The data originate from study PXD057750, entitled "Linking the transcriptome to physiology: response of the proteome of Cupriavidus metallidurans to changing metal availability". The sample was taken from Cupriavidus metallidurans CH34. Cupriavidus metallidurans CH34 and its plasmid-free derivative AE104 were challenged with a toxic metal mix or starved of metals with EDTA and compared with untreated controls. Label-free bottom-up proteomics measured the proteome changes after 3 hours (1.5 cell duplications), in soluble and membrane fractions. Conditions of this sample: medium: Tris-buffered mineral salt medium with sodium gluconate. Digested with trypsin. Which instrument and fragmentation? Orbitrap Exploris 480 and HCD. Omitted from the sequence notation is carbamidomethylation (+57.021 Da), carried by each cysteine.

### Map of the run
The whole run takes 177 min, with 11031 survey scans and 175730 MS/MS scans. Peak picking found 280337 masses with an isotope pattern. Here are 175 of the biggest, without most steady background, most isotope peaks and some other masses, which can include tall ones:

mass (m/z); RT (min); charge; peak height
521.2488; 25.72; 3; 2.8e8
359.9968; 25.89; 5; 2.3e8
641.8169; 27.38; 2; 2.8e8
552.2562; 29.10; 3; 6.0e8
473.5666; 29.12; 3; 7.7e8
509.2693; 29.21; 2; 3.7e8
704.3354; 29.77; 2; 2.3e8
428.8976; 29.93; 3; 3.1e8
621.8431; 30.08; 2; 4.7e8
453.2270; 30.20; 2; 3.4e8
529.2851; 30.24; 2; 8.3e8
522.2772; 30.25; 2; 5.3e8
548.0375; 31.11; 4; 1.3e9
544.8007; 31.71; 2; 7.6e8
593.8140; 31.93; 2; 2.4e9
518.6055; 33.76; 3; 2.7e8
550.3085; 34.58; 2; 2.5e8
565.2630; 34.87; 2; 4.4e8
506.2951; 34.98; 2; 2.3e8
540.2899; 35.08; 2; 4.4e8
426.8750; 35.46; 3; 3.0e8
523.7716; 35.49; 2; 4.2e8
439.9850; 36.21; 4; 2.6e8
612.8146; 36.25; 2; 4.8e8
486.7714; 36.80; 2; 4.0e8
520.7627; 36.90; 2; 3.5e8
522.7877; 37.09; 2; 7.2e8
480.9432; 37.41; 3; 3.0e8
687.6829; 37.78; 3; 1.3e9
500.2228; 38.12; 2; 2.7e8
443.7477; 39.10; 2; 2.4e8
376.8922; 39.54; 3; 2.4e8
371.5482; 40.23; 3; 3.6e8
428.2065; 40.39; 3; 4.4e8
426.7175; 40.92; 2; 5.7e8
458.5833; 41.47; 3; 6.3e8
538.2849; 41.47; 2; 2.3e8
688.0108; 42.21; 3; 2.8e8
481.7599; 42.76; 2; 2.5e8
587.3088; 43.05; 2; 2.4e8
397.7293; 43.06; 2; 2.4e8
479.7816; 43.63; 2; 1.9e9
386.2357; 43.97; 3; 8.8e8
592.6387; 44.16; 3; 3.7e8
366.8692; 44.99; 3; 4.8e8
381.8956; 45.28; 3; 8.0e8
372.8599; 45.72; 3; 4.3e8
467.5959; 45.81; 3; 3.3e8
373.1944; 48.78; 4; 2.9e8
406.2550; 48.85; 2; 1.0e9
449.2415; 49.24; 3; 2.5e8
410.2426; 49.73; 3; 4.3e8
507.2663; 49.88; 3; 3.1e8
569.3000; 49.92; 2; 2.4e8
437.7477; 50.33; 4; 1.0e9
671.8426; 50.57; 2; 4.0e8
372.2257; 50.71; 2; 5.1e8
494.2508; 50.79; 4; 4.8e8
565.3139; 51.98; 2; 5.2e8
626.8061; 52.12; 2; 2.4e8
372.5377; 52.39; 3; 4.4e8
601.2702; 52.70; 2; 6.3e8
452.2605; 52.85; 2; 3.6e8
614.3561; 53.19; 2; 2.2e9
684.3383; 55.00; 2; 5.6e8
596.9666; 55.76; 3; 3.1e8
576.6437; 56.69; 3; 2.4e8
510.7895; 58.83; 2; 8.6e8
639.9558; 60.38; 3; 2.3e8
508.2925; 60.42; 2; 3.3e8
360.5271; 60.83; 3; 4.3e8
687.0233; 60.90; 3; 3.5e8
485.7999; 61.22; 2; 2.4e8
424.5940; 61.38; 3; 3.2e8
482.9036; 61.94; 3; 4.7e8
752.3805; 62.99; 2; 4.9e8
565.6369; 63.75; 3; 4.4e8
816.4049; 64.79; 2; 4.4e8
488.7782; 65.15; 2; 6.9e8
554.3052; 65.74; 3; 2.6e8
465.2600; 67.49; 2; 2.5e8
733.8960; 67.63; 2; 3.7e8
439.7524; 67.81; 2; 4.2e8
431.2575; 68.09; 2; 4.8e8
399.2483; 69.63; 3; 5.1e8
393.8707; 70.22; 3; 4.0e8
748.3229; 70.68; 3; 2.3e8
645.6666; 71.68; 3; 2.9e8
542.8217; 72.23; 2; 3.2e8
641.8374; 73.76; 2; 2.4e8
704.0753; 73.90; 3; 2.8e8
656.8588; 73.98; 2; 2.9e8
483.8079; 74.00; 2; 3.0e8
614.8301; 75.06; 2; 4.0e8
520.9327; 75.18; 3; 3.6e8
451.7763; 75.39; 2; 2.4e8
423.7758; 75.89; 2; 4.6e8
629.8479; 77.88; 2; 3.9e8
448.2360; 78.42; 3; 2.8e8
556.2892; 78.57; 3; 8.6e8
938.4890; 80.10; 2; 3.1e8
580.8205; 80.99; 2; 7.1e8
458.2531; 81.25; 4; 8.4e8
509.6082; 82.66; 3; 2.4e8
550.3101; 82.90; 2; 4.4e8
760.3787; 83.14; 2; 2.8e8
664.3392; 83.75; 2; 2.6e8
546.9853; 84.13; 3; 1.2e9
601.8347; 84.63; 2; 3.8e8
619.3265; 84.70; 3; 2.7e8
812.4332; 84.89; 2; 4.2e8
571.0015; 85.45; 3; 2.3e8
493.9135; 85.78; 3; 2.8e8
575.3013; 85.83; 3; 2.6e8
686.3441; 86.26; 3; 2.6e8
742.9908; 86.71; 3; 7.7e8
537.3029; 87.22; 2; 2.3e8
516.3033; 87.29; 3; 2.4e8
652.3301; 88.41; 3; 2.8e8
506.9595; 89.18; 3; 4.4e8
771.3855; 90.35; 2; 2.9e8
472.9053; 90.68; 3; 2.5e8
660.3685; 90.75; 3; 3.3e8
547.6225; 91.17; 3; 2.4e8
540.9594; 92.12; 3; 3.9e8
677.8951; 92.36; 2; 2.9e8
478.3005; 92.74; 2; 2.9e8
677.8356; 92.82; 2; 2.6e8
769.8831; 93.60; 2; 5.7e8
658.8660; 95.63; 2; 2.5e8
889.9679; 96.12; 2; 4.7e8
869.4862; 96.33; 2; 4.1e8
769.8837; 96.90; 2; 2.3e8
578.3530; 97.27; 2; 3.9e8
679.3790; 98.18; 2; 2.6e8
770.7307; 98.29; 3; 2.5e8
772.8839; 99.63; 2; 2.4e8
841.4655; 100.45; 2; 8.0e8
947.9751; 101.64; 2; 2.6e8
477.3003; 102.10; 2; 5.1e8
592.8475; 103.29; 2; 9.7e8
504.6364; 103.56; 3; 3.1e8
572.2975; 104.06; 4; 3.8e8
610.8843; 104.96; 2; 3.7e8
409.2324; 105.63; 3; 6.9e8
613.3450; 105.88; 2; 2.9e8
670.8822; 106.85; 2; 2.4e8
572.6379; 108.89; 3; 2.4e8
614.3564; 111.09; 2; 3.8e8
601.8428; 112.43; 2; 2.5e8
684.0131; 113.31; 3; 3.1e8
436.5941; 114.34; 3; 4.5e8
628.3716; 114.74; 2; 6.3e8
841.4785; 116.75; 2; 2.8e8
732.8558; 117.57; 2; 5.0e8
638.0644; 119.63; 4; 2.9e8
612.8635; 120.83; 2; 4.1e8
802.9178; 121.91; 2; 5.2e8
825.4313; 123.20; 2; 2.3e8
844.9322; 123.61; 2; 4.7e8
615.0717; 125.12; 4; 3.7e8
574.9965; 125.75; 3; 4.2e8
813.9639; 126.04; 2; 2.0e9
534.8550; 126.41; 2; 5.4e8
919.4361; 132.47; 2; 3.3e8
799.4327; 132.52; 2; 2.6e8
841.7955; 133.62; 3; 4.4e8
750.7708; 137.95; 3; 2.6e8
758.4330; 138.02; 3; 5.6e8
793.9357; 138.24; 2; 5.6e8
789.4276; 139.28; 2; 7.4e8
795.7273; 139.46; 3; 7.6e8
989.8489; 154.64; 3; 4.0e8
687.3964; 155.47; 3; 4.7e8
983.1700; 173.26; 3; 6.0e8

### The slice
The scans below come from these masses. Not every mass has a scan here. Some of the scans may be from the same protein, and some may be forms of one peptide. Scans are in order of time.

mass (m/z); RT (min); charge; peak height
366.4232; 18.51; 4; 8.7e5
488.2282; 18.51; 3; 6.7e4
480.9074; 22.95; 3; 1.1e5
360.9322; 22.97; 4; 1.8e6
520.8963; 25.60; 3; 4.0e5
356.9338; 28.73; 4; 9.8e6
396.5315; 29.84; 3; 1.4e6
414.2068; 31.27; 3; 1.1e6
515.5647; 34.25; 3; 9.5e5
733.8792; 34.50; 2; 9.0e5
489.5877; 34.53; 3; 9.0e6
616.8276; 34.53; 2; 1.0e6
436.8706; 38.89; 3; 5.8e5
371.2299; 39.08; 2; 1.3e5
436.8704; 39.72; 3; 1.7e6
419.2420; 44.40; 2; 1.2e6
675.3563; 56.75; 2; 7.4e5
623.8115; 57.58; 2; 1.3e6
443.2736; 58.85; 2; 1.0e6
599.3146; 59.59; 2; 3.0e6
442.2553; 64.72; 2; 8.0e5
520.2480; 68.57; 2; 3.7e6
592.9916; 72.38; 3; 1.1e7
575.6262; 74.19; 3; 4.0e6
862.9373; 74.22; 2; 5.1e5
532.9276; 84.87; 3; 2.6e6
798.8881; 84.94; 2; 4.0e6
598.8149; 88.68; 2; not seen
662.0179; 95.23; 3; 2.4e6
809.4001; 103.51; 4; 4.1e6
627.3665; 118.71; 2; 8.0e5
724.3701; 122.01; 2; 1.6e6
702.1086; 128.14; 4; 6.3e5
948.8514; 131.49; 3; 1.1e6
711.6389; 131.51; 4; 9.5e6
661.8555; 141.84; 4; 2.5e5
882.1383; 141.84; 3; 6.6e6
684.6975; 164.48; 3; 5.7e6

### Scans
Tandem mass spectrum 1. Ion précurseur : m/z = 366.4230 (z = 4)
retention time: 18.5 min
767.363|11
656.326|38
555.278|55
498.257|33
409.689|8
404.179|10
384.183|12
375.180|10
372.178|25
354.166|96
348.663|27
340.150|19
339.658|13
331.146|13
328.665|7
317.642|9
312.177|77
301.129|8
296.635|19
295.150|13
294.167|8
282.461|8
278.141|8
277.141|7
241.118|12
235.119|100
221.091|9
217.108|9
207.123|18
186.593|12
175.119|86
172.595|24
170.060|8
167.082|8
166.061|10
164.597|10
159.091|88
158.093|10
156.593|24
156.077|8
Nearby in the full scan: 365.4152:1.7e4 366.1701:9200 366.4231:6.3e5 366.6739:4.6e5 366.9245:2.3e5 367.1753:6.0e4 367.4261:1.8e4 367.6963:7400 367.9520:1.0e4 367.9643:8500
Proposed peptide: HPHYGSQTGWHR, very high
Fragment assignments: y(1) at 175.119; y(2) at 312.177; y(2)(2+) at 156.593; y(3) at 498.257; y(4) at 555.278; y(4)(2+) at 278.141; y(5) at 656.326; y(5)(2+) at 328.665; b(2) at 235.119; b(3) at 372.178; b(3)(2+) at 186.593; b(5)(2+) at 296.635; b(6)(2+) at 340.150; b(7)(2+) at 404.179; y(1)-NH3 at 158.093; y(2)-H2O at 294.167; y(2)-NH3 at 295.150; y(3)-NH3(2+) at 241.118; y(6)-NH3 at 767.363; y(6)-NH3(2+) at 384.183; b(2)-H2O at 217.108; b(3)-H2O at 354.166; b(6)-H2O(2+) at 331.146; a(2) at 207.123; internal YG at 221.091; internal HY at 301.129; imm W at 159.091

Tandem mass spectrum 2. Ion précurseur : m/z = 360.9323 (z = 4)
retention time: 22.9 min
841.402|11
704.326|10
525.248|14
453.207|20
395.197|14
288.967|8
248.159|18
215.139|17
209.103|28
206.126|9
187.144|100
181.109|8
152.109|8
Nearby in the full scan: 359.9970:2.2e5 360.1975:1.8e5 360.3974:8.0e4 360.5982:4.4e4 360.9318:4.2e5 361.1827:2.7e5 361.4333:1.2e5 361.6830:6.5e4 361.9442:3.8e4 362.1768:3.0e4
Proposed peptide: LTLAHHNCVM[Oxidation]TK, high
Fragment assignments: y(2) at 248.159; y(3) at 395.197; y(7)(2+) at 453.207; b(2) at 215.139; y(7)-CH4SO at 841.402; a(2) at 187.144; internal AH-CO at 181.109; internal AH at 209.103

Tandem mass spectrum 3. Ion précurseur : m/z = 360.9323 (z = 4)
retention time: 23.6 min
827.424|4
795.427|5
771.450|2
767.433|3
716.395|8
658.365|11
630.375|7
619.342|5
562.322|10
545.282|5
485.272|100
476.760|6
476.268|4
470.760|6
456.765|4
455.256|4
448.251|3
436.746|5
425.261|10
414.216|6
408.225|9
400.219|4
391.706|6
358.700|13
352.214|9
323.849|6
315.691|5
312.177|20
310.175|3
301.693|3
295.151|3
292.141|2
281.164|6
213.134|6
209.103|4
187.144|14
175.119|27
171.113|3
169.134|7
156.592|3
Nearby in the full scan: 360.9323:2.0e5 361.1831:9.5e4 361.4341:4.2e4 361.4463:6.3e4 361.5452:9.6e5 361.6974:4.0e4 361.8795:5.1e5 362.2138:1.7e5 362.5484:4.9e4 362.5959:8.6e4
Proposed peptide: LTLAHHNCVM[Oxidation]TK, low
Fragment assignments: a(2) at 187.144

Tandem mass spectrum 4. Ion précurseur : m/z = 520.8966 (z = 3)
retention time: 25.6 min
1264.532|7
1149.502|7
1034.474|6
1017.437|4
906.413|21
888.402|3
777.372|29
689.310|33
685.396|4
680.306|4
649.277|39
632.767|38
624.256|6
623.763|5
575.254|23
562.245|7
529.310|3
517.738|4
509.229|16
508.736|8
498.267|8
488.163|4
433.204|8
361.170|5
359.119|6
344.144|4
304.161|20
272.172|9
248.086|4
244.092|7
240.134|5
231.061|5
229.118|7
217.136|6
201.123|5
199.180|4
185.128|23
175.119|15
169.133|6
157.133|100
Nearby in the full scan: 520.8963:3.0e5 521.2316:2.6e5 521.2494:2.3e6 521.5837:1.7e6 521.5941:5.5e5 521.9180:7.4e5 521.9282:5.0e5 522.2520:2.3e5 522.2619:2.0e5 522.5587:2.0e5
Proposed peptide: GM[Oxidation]TVDNEYHPEPR, high
Fragment assignments: y(1) at 175.119; y(2) at 272.172; y(4) at 498.267
Further peaks fit a co-eluting peptide: AIIDDQEKSEEER/3 at m/z 521.25, with b(2) at 185.128; y(2) at 304.161; y(3) at 433.204; y(4) at 562.245; y(5) at 649.277; y(6) at 777.372; y(7) at 906.413; y(8) at 1034.474; y(9) at 1149.502; y(10) at 1264.532

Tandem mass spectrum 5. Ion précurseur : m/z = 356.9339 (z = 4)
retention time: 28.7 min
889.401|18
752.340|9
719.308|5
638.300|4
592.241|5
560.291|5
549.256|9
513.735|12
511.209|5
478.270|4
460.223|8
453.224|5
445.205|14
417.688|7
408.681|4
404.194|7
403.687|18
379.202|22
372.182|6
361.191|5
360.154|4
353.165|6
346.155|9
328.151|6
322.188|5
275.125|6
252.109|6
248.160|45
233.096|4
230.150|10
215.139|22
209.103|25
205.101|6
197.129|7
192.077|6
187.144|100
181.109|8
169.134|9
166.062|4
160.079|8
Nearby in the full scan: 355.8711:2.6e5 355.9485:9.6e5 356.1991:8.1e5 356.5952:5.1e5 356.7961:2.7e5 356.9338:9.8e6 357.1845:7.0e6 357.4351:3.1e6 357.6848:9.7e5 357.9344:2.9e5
Against scan 2, this peptide measures about 15.99 Da lighter. The peaks in common include that scan's b(2) and y(2). Shifted by that mass, divided by the ion's charge: scan 2's y(3) to 379.202, y(7)(2+) to 445.205.
Proposed peptide: LTLAHHNCVMTK, very high
Fragment assignments: y(2) at 248.160; y(3) at 379.202; y(4) at 478.270; y(5) at 638.300; y(6) at 752.340; y(7) at 889.401; y(7)(2+) at 445.205; y(8)(2+) at 513.735; y(9)(2+) at 549.256; y(10)(3+) at 404.194; b(2) at 215.139; y(2)-H2O at 230.150; y(3)-H2O at 361.191; b(2)-H2O at 197.129; a(2) at 187.144; internal AH-CO at 181.109; internal MT-CO at 205.101; internal AH at 209.103; internal MT at 233.096; internal HN at 252.109; internal HH at 275.125; internal LAH at 322.188; internal HNCV at 511.209

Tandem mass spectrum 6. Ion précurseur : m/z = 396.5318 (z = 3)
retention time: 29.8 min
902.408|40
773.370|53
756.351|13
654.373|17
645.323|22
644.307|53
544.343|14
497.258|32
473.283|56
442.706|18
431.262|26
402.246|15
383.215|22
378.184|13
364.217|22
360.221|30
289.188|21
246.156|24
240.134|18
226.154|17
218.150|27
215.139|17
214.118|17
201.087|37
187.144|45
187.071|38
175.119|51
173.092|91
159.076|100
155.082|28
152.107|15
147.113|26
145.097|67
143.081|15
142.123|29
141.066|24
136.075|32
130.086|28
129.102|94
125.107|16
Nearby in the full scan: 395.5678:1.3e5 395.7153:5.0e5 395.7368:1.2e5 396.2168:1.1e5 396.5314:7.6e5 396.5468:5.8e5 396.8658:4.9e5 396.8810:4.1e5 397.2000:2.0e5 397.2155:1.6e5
Proposed peptide: LTAEEFNHAR, very high
Fragment assignments: y(1) at 175.119; y(2) at 246.156; y(3) at 383.215; y(4) at 497.258; y(6) at 773.370; y(7) at 902.408; b(2) at 215.139; y(6)-H2O(2+) at 378.184; y(7)-H2O(2+) at 442.706; a(2) at 187.144
Further peaks fit a co-eluting peptide: DAAEKEIAAAAK/3 at m/z 396.55, with y(1) at 147.113; b(2) at 187.071; y(2) at 218.150; y(3) at 289.188; y(4) at 360.221; y(5) at 431.262; y(6) at 544.343

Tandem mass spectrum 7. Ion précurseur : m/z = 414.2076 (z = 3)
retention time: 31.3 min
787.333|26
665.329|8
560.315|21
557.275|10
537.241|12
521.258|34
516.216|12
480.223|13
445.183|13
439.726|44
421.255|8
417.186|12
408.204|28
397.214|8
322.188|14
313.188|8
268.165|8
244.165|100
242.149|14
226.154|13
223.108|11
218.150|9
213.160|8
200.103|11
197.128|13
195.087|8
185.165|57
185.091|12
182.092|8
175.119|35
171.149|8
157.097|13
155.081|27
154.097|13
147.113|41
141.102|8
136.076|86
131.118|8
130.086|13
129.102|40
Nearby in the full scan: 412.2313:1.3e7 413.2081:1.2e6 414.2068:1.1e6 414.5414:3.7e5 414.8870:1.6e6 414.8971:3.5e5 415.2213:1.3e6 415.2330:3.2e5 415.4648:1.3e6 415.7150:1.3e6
Proposed peptide: QAYGRDEVFR, very high
Fragment assignments: y(1) at 175.119; y(2) at 322.188; y(3) at 421.255; y(5) at 665.329; y(7)(2+) at 439.726; y(8)(2+) at 521.258; b(2) at 200.103; b(2)-H2O at 182.092; parent-H2O(3+) at 408.204; imm Y at 136.076

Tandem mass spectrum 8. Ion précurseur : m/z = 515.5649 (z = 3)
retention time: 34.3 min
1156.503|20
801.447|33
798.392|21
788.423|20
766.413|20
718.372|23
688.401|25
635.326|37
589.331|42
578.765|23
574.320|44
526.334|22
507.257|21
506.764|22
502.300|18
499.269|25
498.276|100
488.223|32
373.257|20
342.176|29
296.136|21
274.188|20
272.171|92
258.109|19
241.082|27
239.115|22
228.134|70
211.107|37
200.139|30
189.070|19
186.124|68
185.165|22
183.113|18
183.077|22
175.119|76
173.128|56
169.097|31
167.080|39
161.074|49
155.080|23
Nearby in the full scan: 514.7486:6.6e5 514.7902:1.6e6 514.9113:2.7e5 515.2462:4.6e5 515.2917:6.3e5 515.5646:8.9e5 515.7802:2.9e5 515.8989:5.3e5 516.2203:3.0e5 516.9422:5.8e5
Against scan 4, this peptide measures about 16.00 Da lighter. Recurring here: scan 4's y(1), y(2) and y(4).
Proposed peptide: GMTVDNEYHPEPR, very high
Fragment assignments: y(1) at 175.119; y(2) at 272.171; y(4) at 498.276; y(5) at 635.326; y(6) at 798.392; y(9) at 1156.503; y(9)(2+) at 578.765; b(2) at 189.070; a(2) at 161.074

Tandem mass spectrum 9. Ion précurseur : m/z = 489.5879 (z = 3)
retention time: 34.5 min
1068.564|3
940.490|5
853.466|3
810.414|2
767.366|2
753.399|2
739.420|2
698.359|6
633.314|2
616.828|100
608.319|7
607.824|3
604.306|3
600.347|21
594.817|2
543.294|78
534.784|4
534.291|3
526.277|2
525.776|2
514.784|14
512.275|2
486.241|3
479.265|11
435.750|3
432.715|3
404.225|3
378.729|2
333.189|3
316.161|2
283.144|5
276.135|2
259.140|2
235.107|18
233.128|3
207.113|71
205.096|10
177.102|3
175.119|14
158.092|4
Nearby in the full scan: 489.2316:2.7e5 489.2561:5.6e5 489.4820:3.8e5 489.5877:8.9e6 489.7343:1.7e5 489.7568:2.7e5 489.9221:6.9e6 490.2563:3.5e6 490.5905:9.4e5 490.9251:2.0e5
Proposed peptide: AYFGASNRPVAGTR, very high
Fragment assignments: y(1) at 175.119; y(3) at 333.189; y(4) at 404.225; y(6) at 600.347; y(7)(2+) at 378.729; y(8)(2+) at 435.750; y(9)(2+) at 479.265; y(10)(2+) at 514.784; y(11)(2+) at 543.294; y(12)(2+) at 616.828; y(13)(2+) at 698.359; b(2) at 235.107; y(1)-NH3 at 158.092; y(2)-NH3 at 259.140; y(3)-NH3 at 316.161; y(7)-NH3 at 739.420; y(8)-NH3 at 853.466; y(9)-NH3 at 940.490; y(11)-H2O(2+) at 534.291; y(11)-NH3(2+) at 534.784; y(12)-H2O(2+) at 607.824; y(12)-NH3(2+) at 608.319; a(2) at 207.113; internal FG-CO at 177.102; internal FG at 205.096; internal FGA at 276.135

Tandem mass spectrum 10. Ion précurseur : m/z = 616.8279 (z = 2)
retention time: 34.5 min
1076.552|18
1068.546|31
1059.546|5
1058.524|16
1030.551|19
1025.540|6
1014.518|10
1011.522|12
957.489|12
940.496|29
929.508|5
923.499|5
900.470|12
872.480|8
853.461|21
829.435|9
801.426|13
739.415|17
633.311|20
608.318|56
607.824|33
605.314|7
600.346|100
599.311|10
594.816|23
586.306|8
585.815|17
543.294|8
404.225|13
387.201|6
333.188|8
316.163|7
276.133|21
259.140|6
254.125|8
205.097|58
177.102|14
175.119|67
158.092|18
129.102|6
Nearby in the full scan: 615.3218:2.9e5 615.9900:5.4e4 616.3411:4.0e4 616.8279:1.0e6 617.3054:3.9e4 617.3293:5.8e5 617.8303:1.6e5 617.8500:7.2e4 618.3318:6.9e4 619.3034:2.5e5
Against scan 9, this peptide measures about 234.10 Da lighter. The two peak together, so the shorter may have broken off the longer in the ion source. The peaks in common include scan 9's y(1), y(3), y(4), y(6) and y(11)(2+).
Proposed peptide: FGASNRPVAGTR, very high
Fragment assignments: y(1) at 175.119; y(3) at 333.188; y(4) at 404.225; y(6) at 600.346; y(11)(2+) at 543.294; b(2) at 205.097; b(3) at 276.133; b(6) at 633.311; b(8) at 829.435; b(9) at 900.470; b(10) at 957.489; y(1)-NH3 at 158.092; y(2)-NH3 at 259.140; y(3)-NH3 at 316.163; y(4)-NH3 at 387.201; y(7)-NH3 at 739.415; y(8)-NH3 at 853.461; y(9)-NH3 at 940.496; y(10)-NH3 at 1011.522; y(11)-NH3 at 1068.546; a(2) at 177.102; a(6) at 605.314; parent-H2O(2+) at 607.824; parent-NH3(2+) at 608.318

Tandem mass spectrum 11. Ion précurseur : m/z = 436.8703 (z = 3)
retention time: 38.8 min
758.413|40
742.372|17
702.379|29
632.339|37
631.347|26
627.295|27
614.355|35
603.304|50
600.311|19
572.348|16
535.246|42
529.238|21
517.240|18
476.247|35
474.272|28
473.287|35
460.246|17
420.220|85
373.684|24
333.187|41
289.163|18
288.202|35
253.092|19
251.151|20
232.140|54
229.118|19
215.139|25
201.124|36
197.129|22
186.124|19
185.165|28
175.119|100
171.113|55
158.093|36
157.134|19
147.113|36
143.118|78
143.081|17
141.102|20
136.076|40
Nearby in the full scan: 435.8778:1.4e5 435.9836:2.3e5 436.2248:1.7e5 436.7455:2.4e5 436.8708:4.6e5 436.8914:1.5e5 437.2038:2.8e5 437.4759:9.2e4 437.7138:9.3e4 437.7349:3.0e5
Proposed peptide: FLHDGGFDSTGR, very high
Fragment assignments: y(1) at 175.119; y(2) at 232.140; y(3) at 333.187; y(4) at 420.220; y(5) at 535.246; y(1)-NH3 at 158.093; y(5)-H2O at 517.240

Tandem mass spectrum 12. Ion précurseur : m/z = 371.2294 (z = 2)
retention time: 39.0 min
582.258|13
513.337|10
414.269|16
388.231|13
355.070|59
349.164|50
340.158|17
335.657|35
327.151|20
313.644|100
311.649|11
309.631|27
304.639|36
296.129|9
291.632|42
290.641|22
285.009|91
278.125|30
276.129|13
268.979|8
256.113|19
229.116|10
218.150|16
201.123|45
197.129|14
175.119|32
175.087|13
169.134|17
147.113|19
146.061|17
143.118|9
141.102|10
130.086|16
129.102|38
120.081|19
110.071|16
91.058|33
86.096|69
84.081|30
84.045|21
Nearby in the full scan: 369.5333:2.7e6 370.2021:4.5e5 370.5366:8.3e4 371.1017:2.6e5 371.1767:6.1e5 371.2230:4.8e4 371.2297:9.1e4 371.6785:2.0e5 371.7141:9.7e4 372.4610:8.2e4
Proposed peptide: DIVPVAK, moderate
Fragment assignments: y(1) at 147.113; y(2) at 218.150; y(4) at 414.269; y(5) at 513.337; b(2) at 229.116; y(1)-H2O at 129.102; y(1)-NH3 at 130.086; a(2) at 201.123; imm K-NH3 at 84.081; imm L/I at 86.096

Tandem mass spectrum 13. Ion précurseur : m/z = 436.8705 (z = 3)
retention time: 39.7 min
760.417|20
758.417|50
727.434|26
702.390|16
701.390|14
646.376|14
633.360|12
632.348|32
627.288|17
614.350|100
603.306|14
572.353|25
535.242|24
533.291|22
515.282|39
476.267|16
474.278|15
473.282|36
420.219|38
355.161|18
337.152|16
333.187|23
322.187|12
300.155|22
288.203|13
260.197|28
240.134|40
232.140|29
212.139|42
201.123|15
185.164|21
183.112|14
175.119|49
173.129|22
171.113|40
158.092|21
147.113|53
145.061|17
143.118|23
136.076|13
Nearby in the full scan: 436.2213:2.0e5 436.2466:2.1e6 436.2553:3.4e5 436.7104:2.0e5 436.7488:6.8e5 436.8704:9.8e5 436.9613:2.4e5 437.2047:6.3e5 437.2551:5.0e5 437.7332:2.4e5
The same precursor as scan 11. The peaks in common include that scan's y(1), y(2), y(3), y(4) and y(5).
Proposed peptide: FLHDGGFDSTGR, very high
Fragment assignments: y(1) at 175.119; y(2) at 232.140; y(3) at 333.187; y(4) at 420.219; y(5) at 535.242; b(6) at 627.288; y(1)-NH3 at 158.092

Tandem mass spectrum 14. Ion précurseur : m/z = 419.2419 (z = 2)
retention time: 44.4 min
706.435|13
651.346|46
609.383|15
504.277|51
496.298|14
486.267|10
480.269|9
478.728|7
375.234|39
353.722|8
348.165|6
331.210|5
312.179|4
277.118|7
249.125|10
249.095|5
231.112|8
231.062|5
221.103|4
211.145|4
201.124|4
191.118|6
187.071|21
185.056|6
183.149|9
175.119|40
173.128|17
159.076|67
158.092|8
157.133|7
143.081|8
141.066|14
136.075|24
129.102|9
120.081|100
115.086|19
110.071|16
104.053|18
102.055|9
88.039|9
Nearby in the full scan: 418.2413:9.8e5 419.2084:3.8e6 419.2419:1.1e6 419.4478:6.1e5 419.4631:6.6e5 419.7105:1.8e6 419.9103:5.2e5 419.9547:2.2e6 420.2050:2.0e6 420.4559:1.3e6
Proposed peptide: MPLALHR, very high
Fragment assignments: y(1) at 175.119; y(2) at 312.179; y(4) at 496.298; y(5) at 609.383; y(6) at 706.435; y(6)(2+) at 353.722; y(1)-NH3 at 158.092; imm M at 104.053; imm H at 110.071

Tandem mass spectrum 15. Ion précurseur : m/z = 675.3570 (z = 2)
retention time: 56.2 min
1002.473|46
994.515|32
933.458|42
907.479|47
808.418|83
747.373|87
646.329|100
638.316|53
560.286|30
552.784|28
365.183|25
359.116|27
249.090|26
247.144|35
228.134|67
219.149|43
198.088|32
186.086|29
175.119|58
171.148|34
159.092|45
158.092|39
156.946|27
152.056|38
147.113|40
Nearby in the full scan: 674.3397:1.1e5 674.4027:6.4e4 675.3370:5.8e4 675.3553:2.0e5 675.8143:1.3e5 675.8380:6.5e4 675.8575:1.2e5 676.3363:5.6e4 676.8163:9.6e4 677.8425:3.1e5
Proposed peptide: LNQSVAVFDTQK, very high
Fragment assignments: y(1) at 147.113; y(5) at 638.316; y(7) at 808.418; y(8) at 907.479; y(9) at 994.515; b(2) at 228.134; y(10)-H2O(2+) at 552.784

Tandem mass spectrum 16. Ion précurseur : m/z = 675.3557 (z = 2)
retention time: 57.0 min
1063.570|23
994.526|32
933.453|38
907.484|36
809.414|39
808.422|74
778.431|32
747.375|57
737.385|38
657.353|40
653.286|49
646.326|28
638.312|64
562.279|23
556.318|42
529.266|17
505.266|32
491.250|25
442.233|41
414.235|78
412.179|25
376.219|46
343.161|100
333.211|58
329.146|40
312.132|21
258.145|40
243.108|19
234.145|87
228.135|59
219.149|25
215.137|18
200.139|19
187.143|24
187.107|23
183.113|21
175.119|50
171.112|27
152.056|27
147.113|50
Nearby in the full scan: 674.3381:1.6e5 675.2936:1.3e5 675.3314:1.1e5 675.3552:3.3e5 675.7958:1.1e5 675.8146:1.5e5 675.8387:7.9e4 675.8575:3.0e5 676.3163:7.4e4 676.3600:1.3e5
Same precursor as scan 15. The peaks in common include that scan's b(2), y(1), y(5), y(7), y(8) and y(9).
Proposed peptide: LNQSVAVFDTQK, very high
Fragment assignments: y(1) at 147.113; y(3) at 376.219; y(4) at 491.250; y(5) at 638.312; y(6) at 737.385; y(7) at 808.422; y(8) at 907.484; y(9) at 994.526; b(2) at 228.135; y(2)-NH3 at 258.145; a(2) at 200.139

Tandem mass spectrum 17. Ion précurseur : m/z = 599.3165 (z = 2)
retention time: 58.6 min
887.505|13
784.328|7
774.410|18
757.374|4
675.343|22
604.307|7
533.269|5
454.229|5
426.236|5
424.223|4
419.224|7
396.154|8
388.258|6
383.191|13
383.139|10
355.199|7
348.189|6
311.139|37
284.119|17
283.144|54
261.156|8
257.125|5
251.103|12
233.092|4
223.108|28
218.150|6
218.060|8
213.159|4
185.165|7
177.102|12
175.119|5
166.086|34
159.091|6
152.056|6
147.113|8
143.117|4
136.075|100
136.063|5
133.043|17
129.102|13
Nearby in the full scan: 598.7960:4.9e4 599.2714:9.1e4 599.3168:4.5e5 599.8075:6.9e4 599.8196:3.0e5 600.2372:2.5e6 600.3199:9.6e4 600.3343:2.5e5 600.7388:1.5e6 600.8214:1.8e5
Proposed peptide: YFLVAANASNK, very high
Fragment assignments: y(1) at 147.113; y(2) at 261.156; y(3) at 348.189; y(4) at 419.224; y(5) at 533.269; y(6) at 604.307; y(7) at 675.343; y(8) at 774.410; y(9) at 887.505; b(2) at 311.139; b(3) at 424.223; y(1)-H2O at 129.102; a(2) at 283.144; internal LV-CO at 185.165; internal LV at 213.159; internal AAN at 257.125; imm Y at 136.075

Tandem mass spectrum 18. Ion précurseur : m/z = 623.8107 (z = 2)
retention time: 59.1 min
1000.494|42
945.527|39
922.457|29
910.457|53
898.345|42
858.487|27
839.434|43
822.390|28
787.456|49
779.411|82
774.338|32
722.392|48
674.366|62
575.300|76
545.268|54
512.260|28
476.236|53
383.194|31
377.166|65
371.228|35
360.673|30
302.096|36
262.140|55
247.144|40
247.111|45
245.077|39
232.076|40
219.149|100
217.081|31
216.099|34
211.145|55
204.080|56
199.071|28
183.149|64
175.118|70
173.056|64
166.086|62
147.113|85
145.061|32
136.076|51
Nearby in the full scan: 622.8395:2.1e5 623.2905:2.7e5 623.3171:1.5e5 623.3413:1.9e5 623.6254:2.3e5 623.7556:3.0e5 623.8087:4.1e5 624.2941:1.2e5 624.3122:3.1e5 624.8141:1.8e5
Proposed peptide: DGESALVVVDDK, very high
Fragment assignments: y(1) at 147.113; y(2) at 262.140; y(3) at 377.166; y(4) at 476.236; y(5) at 575.300; y(6) at 674.366; y(7) at 787.456; y(8) at 858.487; y(9) at 945.527; b(2) at 173.056; b(3) at 302.096; a(2) at 145.061; internal SALV at 371.228

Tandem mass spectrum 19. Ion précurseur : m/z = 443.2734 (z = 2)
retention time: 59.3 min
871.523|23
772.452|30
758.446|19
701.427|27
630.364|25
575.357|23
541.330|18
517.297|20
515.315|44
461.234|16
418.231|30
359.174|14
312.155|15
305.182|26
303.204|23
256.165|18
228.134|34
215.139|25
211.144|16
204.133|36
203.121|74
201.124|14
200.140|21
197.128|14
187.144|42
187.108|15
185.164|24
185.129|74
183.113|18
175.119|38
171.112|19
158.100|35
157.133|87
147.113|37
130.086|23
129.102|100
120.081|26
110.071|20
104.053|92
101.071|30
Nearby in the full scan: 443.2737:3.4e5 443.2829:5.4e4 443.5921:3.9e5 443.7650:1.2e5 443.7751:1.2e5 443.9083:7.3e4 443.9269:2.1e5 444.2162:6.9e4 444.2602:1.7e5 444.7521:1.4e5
Proposed peptide: LAALVDVGK, very high
Fragment assignments: y(1) at 147.113; y(2) at 204.133; y(3) at 303.204; y(4) at 418.231; y(5) at 517.297; y(7) at 701.427; y(8) at 772.452; b(2) at 185.129; b(3) at 256.165; y(1)-H2O at 129.102; y(1)-NH3 at 130.086; y(2)-NH3 at 187.108; a(2) at 157.133

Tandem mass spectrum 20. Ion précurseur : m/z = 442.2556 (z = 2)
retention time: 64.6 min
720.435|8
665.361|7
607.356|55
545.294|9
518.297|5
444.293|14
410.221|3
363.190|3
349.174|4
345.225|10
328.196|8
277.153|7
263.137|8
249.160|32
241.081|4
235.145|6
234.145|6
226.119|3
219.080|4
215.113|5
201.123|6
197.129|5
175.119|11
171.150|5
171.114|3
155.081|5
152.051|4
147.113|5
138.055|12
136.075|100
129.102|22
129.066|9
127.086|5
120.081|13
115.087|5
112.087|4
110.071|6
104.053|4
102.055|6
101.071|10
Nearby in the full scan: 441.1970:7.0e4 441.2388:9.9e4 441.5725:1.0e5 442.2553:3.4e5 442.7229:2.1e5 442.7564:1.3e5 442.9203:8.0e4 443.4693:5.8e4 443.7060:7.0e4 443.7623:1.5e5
Proposed peptide: YLYVIGR, very high
Fragment assignments: y(1) at 175.119; y(3) at 345.225; y(4) at 444.293; y(5) at 607.356; y(6) at 720.435; b(2) at 277.153; y(2)-NH3 at 215.113; y(3)-NH3 at 328.196; a(2) at 249.160; internal IG at 171.114; internal YV-CO at 235.145; internal YV at 263.137; imm R-NH3 at 112.087; imm Y at 136.075

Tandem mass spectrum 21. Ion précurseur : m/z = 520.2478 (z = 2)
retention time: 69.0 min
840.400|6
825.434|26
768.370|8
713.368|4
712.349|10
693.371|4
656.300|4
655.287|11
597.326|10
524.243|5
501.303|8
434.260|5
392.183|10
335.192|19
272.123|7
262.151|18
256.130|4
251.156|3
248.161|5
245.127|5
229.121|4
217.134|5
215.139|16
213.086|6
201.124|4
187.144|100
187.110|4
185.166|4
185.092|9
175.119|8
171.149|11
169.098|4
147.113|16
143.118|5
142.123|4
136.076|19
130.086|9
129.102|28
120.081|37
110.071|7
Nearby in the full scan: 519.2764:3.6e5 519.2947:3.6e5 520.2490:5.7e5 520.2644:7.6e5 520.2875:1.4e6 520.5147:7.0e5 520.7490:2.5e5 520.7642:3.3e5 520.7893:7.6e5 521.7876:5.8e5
Proposed peptide: GDVLMFDSR, very high
Fragment assignments: y(1) at 175.119; y(2) at 262.151; y(4) at 524.243; y(5) at 655.287; y(6) at 768.370; b(3) at 272.123; y(2)-NH3 at 245.127; imm F at 120.081
Further peaks fit a co-eluting peptide: TILDYVSTK/2 at m/z 520.29, with y(1) at 147.113; b(2) at 215.139; y(2) at 248.161; y(3) at 335.192; y(4) at 434.260; y(5) at 597.326; y(6) at 712.349; y(7) at 825.434

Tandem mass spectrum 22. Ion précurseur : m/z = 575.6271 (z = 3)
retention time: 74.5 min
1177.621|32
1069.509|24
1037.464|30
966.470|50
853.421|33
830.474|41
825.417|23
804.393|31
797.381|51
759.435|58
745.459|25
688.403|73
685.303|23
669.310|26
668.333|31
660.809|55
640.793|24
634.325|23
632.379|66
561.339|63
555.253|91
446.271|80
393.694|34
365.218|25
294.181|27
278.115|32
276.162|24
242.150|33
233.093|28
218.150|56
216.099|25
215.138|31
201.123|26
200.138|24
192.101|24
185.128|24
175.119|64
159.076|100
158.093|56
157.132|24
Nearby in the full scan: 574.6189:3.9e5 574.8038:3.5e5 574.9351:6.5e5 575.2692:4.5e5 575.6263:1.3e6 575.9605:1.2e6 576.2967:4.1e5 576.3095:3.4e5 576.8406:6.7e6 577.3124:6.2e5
Proposed peptide: KFASEATCAALEAVTR, high
Fragment assignments: y(1) at 175.119; y(2) at 276.162; y(4) at 446.271; y(6) at 688.403; y(7) at 759.435; y(8) at 830.474; b(6) at 634.325; b(10) at 1037.464; y(1)-NH3 at 158.093

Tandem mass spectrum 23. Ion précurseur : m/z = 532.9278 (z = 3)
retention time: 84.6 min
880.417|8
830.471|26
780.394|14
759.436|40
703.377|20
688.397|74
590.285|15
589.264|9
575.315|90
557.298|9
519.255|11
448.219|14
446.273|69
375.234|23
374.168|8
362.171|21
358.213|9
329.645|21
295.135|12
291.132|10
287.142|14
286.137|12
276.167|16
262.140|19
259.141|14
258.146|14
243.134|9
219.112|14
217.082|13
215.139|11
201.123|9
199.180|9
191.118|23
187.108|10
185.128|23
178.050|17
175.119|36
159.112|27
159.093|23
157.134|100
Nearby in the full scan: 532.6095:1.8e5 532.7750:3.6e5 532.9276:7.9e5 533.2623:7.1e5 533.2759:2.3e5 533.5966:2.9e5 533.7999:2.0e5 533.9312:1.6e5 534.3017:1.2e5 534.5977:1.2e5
Relative to scan 22, this peptide measures about 128.10 Da lighter. The peaks in common include scan 22's y(1), y(2), y(4), y(6), y(7) and y(8).
Proposed peptide: FASEATCAALEAVTR, very high
Fragment assignments: y(1) at 175.119; y(2) at 276.167; y(3) at 375.234; y(4) at 446.273; y(5) at 575.315; y(6) at 688.397; y(7) at 759.436; y(8) at 830.471; b(2) at 219.112; y(2)-NH3 at 259.141; y(5)-H2O at 557.298; b(6)-H2O at 589.264; a(2) at 191.118; internal AL-CO at 157.134; internal AL at 185.128; internal VT at 201.123; internal LE-CO at 215.139; internal SE at 217.082; internal LE at 243.134

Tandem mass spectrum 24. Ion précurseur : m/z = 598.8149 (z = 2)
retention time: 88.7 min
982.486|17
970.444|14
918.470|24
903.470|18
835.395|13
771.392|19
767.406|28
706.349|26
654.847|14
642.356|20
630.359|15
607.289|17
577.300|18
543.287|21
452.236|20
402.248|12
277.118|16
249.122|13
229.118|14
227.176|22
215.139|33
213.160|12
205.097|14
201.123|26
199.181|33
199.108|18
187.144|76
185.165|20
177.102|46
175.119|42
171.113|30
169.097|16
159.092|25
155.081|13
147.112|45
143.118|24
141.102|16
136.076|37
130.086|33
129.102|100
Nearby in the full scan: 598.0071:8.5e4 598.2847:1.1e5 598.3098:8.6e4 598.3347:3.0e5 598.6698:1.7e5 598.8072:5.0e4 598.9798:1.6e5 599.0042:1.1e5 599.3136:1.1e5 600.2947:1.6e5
Proposed peptide: ILMVDYSDLK, low
Fragment assignments: y(1) at 147.112; y(8) at 970.444; b(2) at 227.176; y(1)-H2O at 129.102; y(1)-NH3 at 130.086; a(2) at 199.181; imm Y at 136.076

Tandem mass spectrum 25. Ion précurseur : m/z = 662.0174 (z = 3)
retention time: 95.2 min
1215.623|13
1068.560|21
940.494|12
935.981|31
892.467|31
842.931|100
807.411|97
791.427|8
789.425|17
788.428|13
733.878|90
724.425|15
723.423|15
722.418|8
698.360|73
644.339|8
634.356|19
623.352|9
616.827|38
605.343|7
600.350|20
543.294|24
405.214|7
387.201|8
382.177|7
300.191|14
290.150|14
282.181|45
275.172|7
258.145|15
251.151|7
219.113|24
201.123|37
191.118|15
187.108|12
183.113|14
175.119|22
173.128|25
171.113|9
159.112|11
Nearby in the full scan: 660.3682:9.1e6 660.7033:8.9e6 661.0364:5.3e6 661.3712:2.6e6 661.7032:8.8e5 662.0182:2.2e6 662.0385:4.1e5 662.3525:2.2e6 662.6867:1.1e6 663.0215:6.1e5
Compared with scan 9, the neutral mass is about 517.29 Da heavier. Shared peaks include scan 9's y(1), y(6), y(11)(2+), y(12)(2+) and y(13)(2+).
Proposed peptide: LSVAFAYFGASNRPVAGTR, very high
Fragment assignments: y(1) at 175.119; y(6) at 600.350; y(11)(2+) at 543.294; y(12)(2+) at 616.827; y(13)(2+) at 698.360; y(14)(2+) at 733.878; y(15)(2+) at 807.411; y(16)(2+) at 842.931; y(17)(2+) at 892.467; y(18)(2+) at 935.981; b(2) at 201.123; b(3) at 300.191; y(4)-NH3 at 387.201; y(9)-NH3 at 940.494; y(11)-NH3 at 1068.560; y(12)-NH3 at 1215.623; b(2)-H2O at 183.113; b(3)-H2O at 282.181; a(2) at 173.128; internal SV-CO at 159.112; internal VA at 171.113; internal SV at 187.108; internal AF-CO at 191.118; internal AF at 219.113; internal SVA at 258.145; internal AFA at 290.150; internal FAY at 382.177; internal SVAF at 405.214

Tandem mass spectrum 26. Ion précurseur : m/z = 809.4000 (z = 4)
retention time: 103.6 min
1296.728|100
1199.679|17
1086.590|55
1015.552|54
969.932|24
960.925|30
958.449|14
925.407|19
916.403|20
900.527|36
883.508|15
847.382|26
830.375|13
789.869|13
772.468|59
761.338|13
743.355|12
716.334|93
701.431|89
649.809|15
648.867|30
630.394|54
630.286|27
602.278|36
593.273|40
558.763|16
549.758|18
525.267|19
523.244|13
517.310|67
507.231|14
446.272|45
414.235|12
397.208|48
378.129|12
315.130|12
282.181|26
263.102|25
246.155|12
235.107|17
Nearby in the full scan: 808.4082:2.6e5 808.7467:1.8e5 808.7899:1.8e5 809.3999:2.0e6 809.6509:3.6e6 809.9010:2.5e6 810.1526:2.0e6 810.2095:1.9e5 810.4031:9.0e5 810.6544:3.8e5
Proposed peptide: TAPQHHASGASASLDFDSSAPLADQAALASLAR, very high
Fragment assignments: y(2) at 246.155; y(4) at 446.272; y(5) at 517.310; y(6) at 630.394; y(7) at 701.431; y(8) at 772.468; y(9) at 900.527; y(10) at 1015.552; y(11) at 1086.590; y(12) at 1199.679; y(13) at 1296.728; y(13)(2+) at 648.867; b(7) at 743.355; b(10) at 958.449; b(11)(2+) at 523.244; b(12)(2+) at 558.763; b(13)(2+) at 602.278; b(15)(2+) at 716.334; b(16)(2+) at 789.869; b(17)(2+) at 847.382; b(20)(2+) at 969.932; y(9)-NH3 at 883.508; b(12)-H2O(2+) at 549.758; b(13)-H2O(2+) at 593.273; b(14)-H2O(2+) at 649.809; b(19)-H2O(2+) at 925.407; b(20)-H2O(2+) at 960.925; internal DF-CO at 235.107; internal DF at 263.102; internal APL at 282.181; internal ADQ at 315.130; internal DFD at 378.129; internal PLAD at 397.208; internal PLADQ at 525.267

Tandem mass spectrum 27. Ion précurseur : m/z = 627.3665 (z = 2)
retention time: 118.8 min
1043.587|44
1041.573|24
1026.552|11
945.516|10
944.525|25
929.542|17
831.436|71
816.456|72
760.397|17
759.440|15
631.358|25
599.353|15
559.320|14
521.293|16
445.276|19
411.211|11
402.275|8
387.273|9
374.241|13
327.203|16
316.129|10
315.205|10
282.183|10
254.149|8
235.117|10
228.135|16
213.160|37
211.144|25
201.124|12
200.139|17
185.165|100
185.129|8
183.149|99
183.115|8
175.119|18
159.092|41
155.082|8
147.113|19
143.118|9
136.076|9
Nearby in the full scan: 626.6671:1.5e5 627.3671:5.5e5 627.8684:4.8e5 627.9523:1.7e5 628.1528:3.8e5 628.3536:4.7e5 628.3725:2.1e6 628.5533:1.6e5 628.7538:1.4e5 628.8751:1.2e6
Proposed peptide: VLPIAEWANLK, very high
Fragment assignments: y(1) at 147.113; y(3) at 374.241; y(4) at 445.276; y(5) at 631.358; y(6) at 760.397; y(7) at 831.436; y(8) at 944.525; y(9) at 1041.573; y(9)(2+) at 521.293; b(2) at 213.160; a(2) at 185.165; internal LP-CO at 183.149; internal IA at 185.129; internal NL-CO at 200.139; internal LP at 211.144; internal NL at 228.135; internal PIA at 282.183; internal EW at 316.129; imm W at 159.092

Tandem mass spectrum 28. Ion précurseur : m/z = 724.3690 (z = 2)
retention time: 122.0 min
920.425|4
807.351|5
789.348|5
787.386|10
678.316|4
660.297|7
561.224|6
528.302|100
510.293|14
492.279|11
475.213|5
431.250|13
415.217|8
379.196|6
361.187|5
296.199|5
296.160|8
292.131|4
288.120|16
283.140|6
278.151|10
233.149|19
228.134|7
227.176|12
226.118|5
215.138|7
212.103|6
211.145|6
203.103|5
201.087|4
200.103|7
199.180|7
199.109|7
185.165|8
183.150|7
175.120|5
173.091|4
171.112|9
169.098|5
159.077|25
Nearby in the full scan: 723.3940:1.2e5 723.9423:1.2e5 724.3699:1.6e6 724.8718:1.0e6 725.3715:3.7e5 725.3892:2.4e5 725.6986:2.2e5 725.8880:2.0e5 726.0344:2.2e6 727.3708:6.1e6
Proposed peptide: SAEFGSVELPPTTL, very high
Fragment assignments: y(2) at 233.149; y(4) at 431.250; y(5) at 528.302; b(2) at 159.077; b(3) at 288.120; b(7) at 678.316; b(8) at 807.351; b(9) at 920.425; y(2)-H2O at 215.138; y(5)-H2O at 510.293; b(6)-H2O at 561.224; b(7)-H2O at 660.297; b(8)-H2O at 789.348; internal PT-CO at 171.112; internal AE-CO at 173.091; internal LP-CO at 183.150; internal PT at 199.109; internal AE at 201.087; internal TT at 203.103; internal LP at 211.145; internal PPT-H2O at 278.151; internal FGS at 292.131; internal PPT at 296.160

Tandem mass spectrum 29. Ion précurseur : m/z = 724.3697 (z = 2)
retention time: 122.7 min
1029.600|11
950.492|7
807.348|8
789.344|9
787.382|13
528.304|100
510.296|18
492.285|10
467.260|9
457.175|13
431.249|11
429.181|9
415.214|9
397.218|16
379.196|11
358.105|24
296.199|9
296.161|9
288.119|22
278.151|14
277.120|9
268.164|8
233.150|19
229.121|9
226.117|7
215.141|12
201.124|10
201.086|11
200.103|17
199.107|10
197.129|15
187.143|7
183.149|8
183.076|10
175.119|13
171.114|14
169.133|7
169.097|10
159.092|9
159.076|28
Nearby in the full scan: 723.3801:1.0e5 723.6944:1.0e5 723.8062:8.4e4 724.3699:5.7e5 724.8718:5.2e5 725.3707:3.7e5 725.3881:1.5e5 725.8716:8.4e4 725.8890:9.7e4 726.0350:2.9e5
Same precursor as scan 28. Shared peaks include that scan's b(2), b(3), b(8), y(2), y(4) and y(5).
Proposed peptide: SAEFGSVELPPTTL, high
Fragment assignments: y(2) at 233.150; y(4) at 431.249; y(5) at 528.304; b(2) at 159.076; b(3) at 288.119; b(8) at 807.348; y(2)-H2O at 215.141; y(5)-H2O at 510.296; b(8)-H2O at 789.344; internal PT-CO at 171.114; internal AE-H2O at 183.076; internal PT at 199.107; internal AE at 201.086; internal VE-CO at 201.124; internal VE at 229.121; internal EF at 277.120; internal PPT-H2O at 278.151; internal PPT at 296.161

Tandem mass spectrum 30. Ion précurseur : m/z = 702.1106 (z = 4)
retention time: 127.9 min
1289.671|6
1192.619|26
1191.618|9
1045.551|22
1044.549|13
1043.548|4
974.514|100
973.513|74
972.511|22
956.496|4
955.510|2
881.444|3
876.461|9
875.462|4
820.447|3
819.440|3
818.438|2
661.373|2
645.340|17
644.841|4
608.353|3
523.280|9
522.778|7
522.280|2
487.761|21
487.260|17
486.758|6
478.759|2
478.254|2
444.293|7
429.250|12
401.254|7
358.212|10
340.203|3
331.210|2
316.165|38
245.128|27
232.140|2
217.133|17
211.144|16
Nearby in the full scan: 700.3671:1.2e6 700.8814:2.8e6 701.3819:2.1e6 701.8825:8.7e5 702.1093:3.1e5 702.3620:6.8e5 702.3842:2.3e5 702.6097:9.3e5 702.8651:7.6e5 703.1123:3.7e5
Proposed peptide: FGPVWATSHLGDETISLIGTDPINHK, very low
Fragment assignments: y(5) at 608.353; y(8) at 881.444

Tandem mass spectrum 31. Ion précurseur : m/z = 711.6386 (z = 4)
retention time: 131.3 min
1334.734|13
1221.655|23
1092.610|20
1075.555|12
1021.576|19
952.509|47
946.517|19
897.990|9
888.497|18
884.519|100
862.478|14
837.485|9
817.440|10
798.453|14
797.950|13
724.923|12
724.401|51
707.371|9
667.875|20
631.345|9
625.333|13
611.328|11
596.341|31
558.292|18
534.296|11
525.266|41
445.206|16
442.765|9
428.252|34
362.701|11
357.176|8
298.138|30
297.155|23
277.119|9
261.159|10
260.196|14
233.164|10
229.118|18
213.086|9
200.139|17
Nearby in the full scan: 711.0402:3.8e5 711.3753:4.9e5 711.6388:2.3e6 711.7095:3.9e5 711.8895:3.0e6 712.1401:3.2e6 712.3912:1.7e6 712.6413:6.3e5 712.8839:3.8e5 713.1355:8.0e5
Proposed peptide: AKLDPAQLDPAEFLIEAHPASQQLLK, very high
Fragment assignments: y(2) at 260.196; y(8) at 884.519; y(8)(2+) at 442.765; y(9) at 1021.576; y(10) at 1092.610; y(11) at 1221.655; y(11)(2+) at 611.328; y(12) at 1334.734; y(12)(2+) at 667.875; y(14)(2+) at 797.950; y(15)(2+) at 862.478; y(16)(2+) at 897.990; y(17)(2+) at 946.517; y(17)(3+) at 631.345; y(19)(3+) at 707.371; b(2) at 200.139; b(4) at 428.252; b(6) at 596.341; b(7) at 724.401; b(7)(2+) at 362.701; b(8) at 837.485; b(9) at 952.509; b(12)(2+) at 625.333; internal DP at 213.086; internal LD at 229.118; internal FL-CO at 233.164; internal FL at 261.159; internal EF at 277.119; internal PAQ at 297.155; internal PAE at 298.138; internal QLD at 357.176; internal PAEF at 445.206; internal PAQLD at 525.266; internal PAEFL at 558.292; y(14)(2+) 13C at 798.453

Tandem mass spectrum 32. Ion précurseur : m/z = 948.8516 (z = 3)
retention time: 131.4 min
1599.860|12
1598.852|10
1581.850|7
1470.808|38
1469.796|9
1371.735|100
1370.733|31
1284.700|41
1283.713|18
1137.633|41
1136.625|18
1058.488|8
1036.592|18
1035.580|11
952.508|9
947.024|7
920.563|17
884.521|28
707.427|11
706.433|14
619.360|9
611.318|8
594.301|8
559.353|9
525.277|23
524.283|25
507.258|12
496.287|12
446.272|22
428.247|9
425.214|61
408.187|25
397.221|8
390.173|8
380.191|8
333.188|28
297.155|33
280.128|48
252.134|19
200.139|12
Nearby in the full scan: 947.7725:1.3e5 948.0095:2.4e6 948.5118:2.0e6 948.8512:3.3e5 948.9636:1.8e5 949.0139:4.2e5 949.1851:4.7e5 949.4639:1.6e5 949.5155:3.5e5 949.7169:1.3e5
Proposed peptide: AKLDPAQLDPAEFLIEAHPASQQLLK with an M+1 precursor, low
Fragment assignments: y(8) at 884.521; b(2) at 200.139; b(4) at 428.247; b(9) at 952.508; b(10)(2+) at 525.277

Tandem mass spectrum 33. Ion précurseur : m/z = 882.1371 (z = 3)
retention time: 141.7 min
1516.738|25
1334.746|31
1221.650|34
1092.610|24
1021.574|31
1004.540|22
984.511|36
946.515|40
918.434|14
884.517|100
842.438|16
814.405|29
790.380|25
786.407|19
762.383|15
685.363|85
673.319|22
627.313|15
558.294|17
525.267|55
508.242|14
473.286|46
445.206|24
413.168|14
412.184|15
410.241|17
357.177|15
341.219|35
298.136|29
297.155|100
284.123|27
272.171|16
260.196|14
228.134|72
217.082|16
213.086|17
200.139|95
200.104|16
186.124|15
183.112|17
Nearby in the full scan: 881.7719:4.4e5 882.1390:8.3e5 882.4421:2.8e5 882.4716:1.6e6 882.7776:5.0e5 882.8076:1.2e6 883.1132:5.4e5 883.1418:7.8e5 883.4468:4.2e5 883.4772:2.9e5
Relative to scan 31, this peptide measures about 199.14 Da lighter. Recurring here: that scan's y(2), y(8), y(9), y(10), y(11), y(12) and y(17)(2+). Shifted by that mass: that scan's b(7) to 525.267 (b(5) here).
Proposed peptide: LDPAQLDPAEFLIEAHPASQQLLK, high
Fragment assignments: y(2) at 260.196; y(8) at 884.517; y(9) at 1021.574; y(10) at 1092.610; y(11) at 1221.650; y(12) at 1334.746; y(17)(2+) at 946.515; b(5) at 525.267; y(9)-NH3 at 1004.540; b(5)-NH3 at 508.242; internal DPA at 284.123; internal PAQ at 297.155; internal QLD at 357.177; internal PAQL at 410.241; internal DPAQ at 412.184; internal DPAE at 413.168; internal PAEF at 445.206; internal PAEFL at 558.294

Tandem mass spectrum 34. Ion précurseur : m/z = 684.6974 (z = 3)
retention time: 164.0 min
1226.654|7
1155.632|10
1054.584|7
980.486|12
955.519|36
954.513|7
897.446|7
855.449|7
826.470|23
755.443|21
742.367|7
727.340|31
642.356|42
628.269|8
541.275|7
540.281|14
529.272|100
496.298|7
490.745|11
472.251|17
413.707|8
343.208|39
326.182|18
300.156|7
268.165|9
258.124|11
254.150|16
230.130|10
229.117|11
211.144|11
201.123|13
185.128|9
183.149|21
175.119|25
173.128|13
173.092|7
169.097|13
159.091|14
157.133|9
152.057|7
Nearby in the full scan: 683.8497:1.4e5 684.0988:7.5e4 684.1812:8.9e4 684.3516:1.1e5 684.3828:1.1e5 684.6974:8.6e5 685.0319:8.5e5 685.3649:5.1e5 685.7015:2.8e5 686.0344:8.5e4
Proposed peptide: WASDPAVVATVEALLGEPAR, very high
Fragment assignments: y(1) at 175.119; y(3) at 343.208; y(4) at 472.251; y(5) at 529.272; y(6) at 642.356; y(7) at 755.443; y(8) at 826.470; y(9) at 955.519; y(10) at 1054.584; y(11) at 1155.632; b(2) at 258.124; b(6) at 628.269; b(7) at 727.340; b(9) at 897.446; y(3)-NH3 at 326.182; b(10)-H2O at 980.486; a(2) at 230.130; internal AL-CO at 157.133; internal PA at 169.097; internal TV-CO at 173.128; internal AL at 185.128; internal TV at 201.123; internal VE at 229.117; internal PAV at 268.165; internal VEA at 300.156; imm W at 159.091
Further peaks fit a co-eluting peptide: ATPIAEAM[Oxidation]LALVLMDHALR/3 at m/z 684.71, with b(2) at 173.092; y(4) at 496.298; y(6) at 742.367; y(7) at 855.449; y(8) at 954.513

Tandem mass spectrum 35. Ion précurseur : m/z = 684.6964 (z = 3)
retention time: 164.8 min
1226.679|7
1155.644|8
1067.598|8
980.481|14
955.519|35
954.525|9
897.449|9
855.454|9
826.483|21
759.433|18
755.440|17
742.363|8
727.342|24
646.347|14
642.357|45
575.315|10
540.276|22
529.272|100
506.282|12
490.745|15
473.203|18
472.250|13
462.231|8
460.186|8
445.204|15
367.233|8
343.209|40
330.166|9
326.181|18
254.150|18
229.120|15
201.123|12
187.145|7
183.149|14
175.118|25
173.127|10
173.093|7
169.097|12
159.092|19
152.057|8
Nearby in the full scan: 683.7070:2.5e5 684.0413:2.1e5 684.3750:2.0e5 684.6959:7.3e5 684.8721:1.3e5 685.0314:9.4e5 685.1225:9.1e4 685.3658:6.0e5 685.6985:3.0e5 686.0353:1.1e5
The same precursor as scan 34. Recurring here: that scan's y(3), y(4), y(5), y(6), y(7), y(8), y(9) and y(11).
Proposed peptide: WASDPAVVATVEALLGEPAR, very high
Fragment assignments: y(1) at 175.118; y(3) at 343.209; y(4) at 472.250; y(5) at 529.272; y(6) at 642.357; y(7) at 755.440; y(8) at 826.483; y(9) at 955.519; y(11) at 1155.644; y(12) at 1226.679; b(4) at 460.186; b(7) at 727.342; b(9) at 897.449; y(3)-NH3 at 326.181; b(10)-H2O at 980.481; internal PA at 169.097; internal AT at 173.093; internal TV-CO at 173.127; internal TV at 201.123; internal VE at 229.120; internal TVE at 330.166; internal PAVV at 367.233; imm W at 159.092

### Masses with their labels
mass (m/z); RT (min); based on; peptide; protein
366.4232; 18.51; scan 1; HPHYGSQTGWHR; Deoxygenase (Q1LH77)
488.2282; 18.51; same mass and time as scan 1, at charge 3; HPHYGSQTGWHR; Deoxygenase (Q1LH77)
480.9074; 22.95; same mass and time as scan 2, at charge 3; LTLAHHNCVM[Oxidation]TK; Deoxygenase (Q1LH77)
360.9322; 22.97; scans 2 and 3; LTLAHHNCVM[Oxidation]TK; Deoxygenase (Q1LH77)
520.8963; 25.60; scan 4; GM[Oxidation]TVDNEYHPEPR; nirS
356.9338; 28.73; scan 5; LTLAHHNCVMTK; Deoxygenase (Q1LH77)
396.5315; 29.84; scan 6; LTAEEFNHAR; nirS
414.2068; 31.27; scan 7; QAYGRDEVFR; Deoxygenase (Q1LH77)
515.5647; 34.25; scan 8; GMTVDNEYHPEPR; nirS
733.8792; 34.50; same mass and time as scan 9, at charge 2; AYFGASNRPVAGTR; Deoxygenase (Q1LH77)
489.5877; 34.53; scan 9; AYFGASNRPVAGTR; Deoxygenase (Q1LH77)
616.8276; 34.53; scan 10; FGASNRPVAGTR; Deoxygenase (Q1LH77)
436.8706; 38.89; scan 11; FLHDGGFDSTGR; nirS
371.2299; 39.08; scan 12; DIVPVAK (uncertain); nirS, if the peptide is right
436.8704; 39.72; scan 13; FLHDGGFDSTGR; nirS
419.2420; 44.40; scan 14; MPLALHR; Deoxygenase (Q1LH77)
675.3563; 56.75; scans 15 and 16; LNQSVAVFDTQK; nirS
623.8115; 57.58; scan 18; DGESALVVVDDK; nirS
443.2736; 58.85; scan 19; LAALVDVGK; nirS
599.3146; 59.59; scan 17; YFLVAANASNK; nirS
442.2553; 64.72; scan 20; YLYVIGR; nirS
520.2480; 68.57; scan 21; GDVLMFDSR; Deoxygenase (Q1LH77)
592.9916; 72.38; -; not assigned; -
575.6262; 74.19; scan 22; KFASEATCAALEAVTR; Deoxygenase (Q1LH77)
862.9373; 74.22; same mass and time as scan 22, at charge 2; KFASEATCAALEAVTR; Deoxygenase (Q1LH77)
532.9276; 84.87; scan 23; FASEATCAALEAVTR; Deoxygenase (Q1LH77)
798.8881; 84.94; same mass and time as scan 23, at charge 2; FASEATCAALEAVTR; Deoxygenase (Q1LH77)
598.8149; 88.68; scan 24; ILMVDYSDLK (uncertain); nirS, if the peptide is right
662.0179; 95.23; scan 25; LSVAFAYFGASNRPVAGTR; Deoxygenase (Q1LH77)
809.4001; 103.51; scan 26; TAPQHHASGASASLDFDSSAPLADQAALASLAR; Deoxygenase (Q1LH77)
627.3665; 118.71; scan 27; VLPIAEWANLK; nirS
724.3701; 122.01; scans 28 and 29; SAEFGSVELPPTTL; Deoxygenase (Q1LH77)
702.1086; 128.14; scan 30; FGPVWATSHLGDETISLIGTDPINHK (only a guess); nirS, if the peptide is right
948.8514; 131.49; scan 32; AKLDPAQLDPAEFLIEAHPASQQLLK with an M+1 precursor (uncertain); Deoxygenase (Q1LH77), if the peptide is right
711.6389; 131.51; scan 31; AKLDPAQLDPAEFLIEAHPASQQLLK; Deoxygenase (Q1LH77)
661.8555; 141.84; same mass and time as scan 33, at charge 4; LDPAQLDPAEFLIEAHPASQQLLK; Deoxygenase (Q1LH77)
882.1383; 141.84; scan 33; LDPAQLDPAEFLIEAHPASQQLLK; Deoxygenase (Q1LH77)
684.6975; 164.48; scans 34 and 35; WASDPAVVATVEALLGEPAR; Deoxygenase (Q1LH77)

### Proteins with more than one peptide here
- Scans 1, 2, 5, 7, 9, 10, 14, 21, 22, 23, 25, 26, 28, 29, 31, 33, 34 and 35: 15 peptides of Deoxygenase (Rmet_3627, Q1LH77). These scans cover residues 2-34, 46-61, 99-108, 110-153, 191-216, 219-234 and 249-281 of its 281 residues. Scans 3 and 32 may belong here too.
- Scans 4, 6, 8, 11, 13, 15, 16, 17, 18, 19, 20 and 27: 9 peptides of Nitrite reductase (nirS, Q1LII2). These scans cover residues 37-46, 198-204, 274-286, 330-352, 363-371, 452-463, 470-480 and 508-519 of its 549 residues. Scans 12, 24 and 30 may belong here too.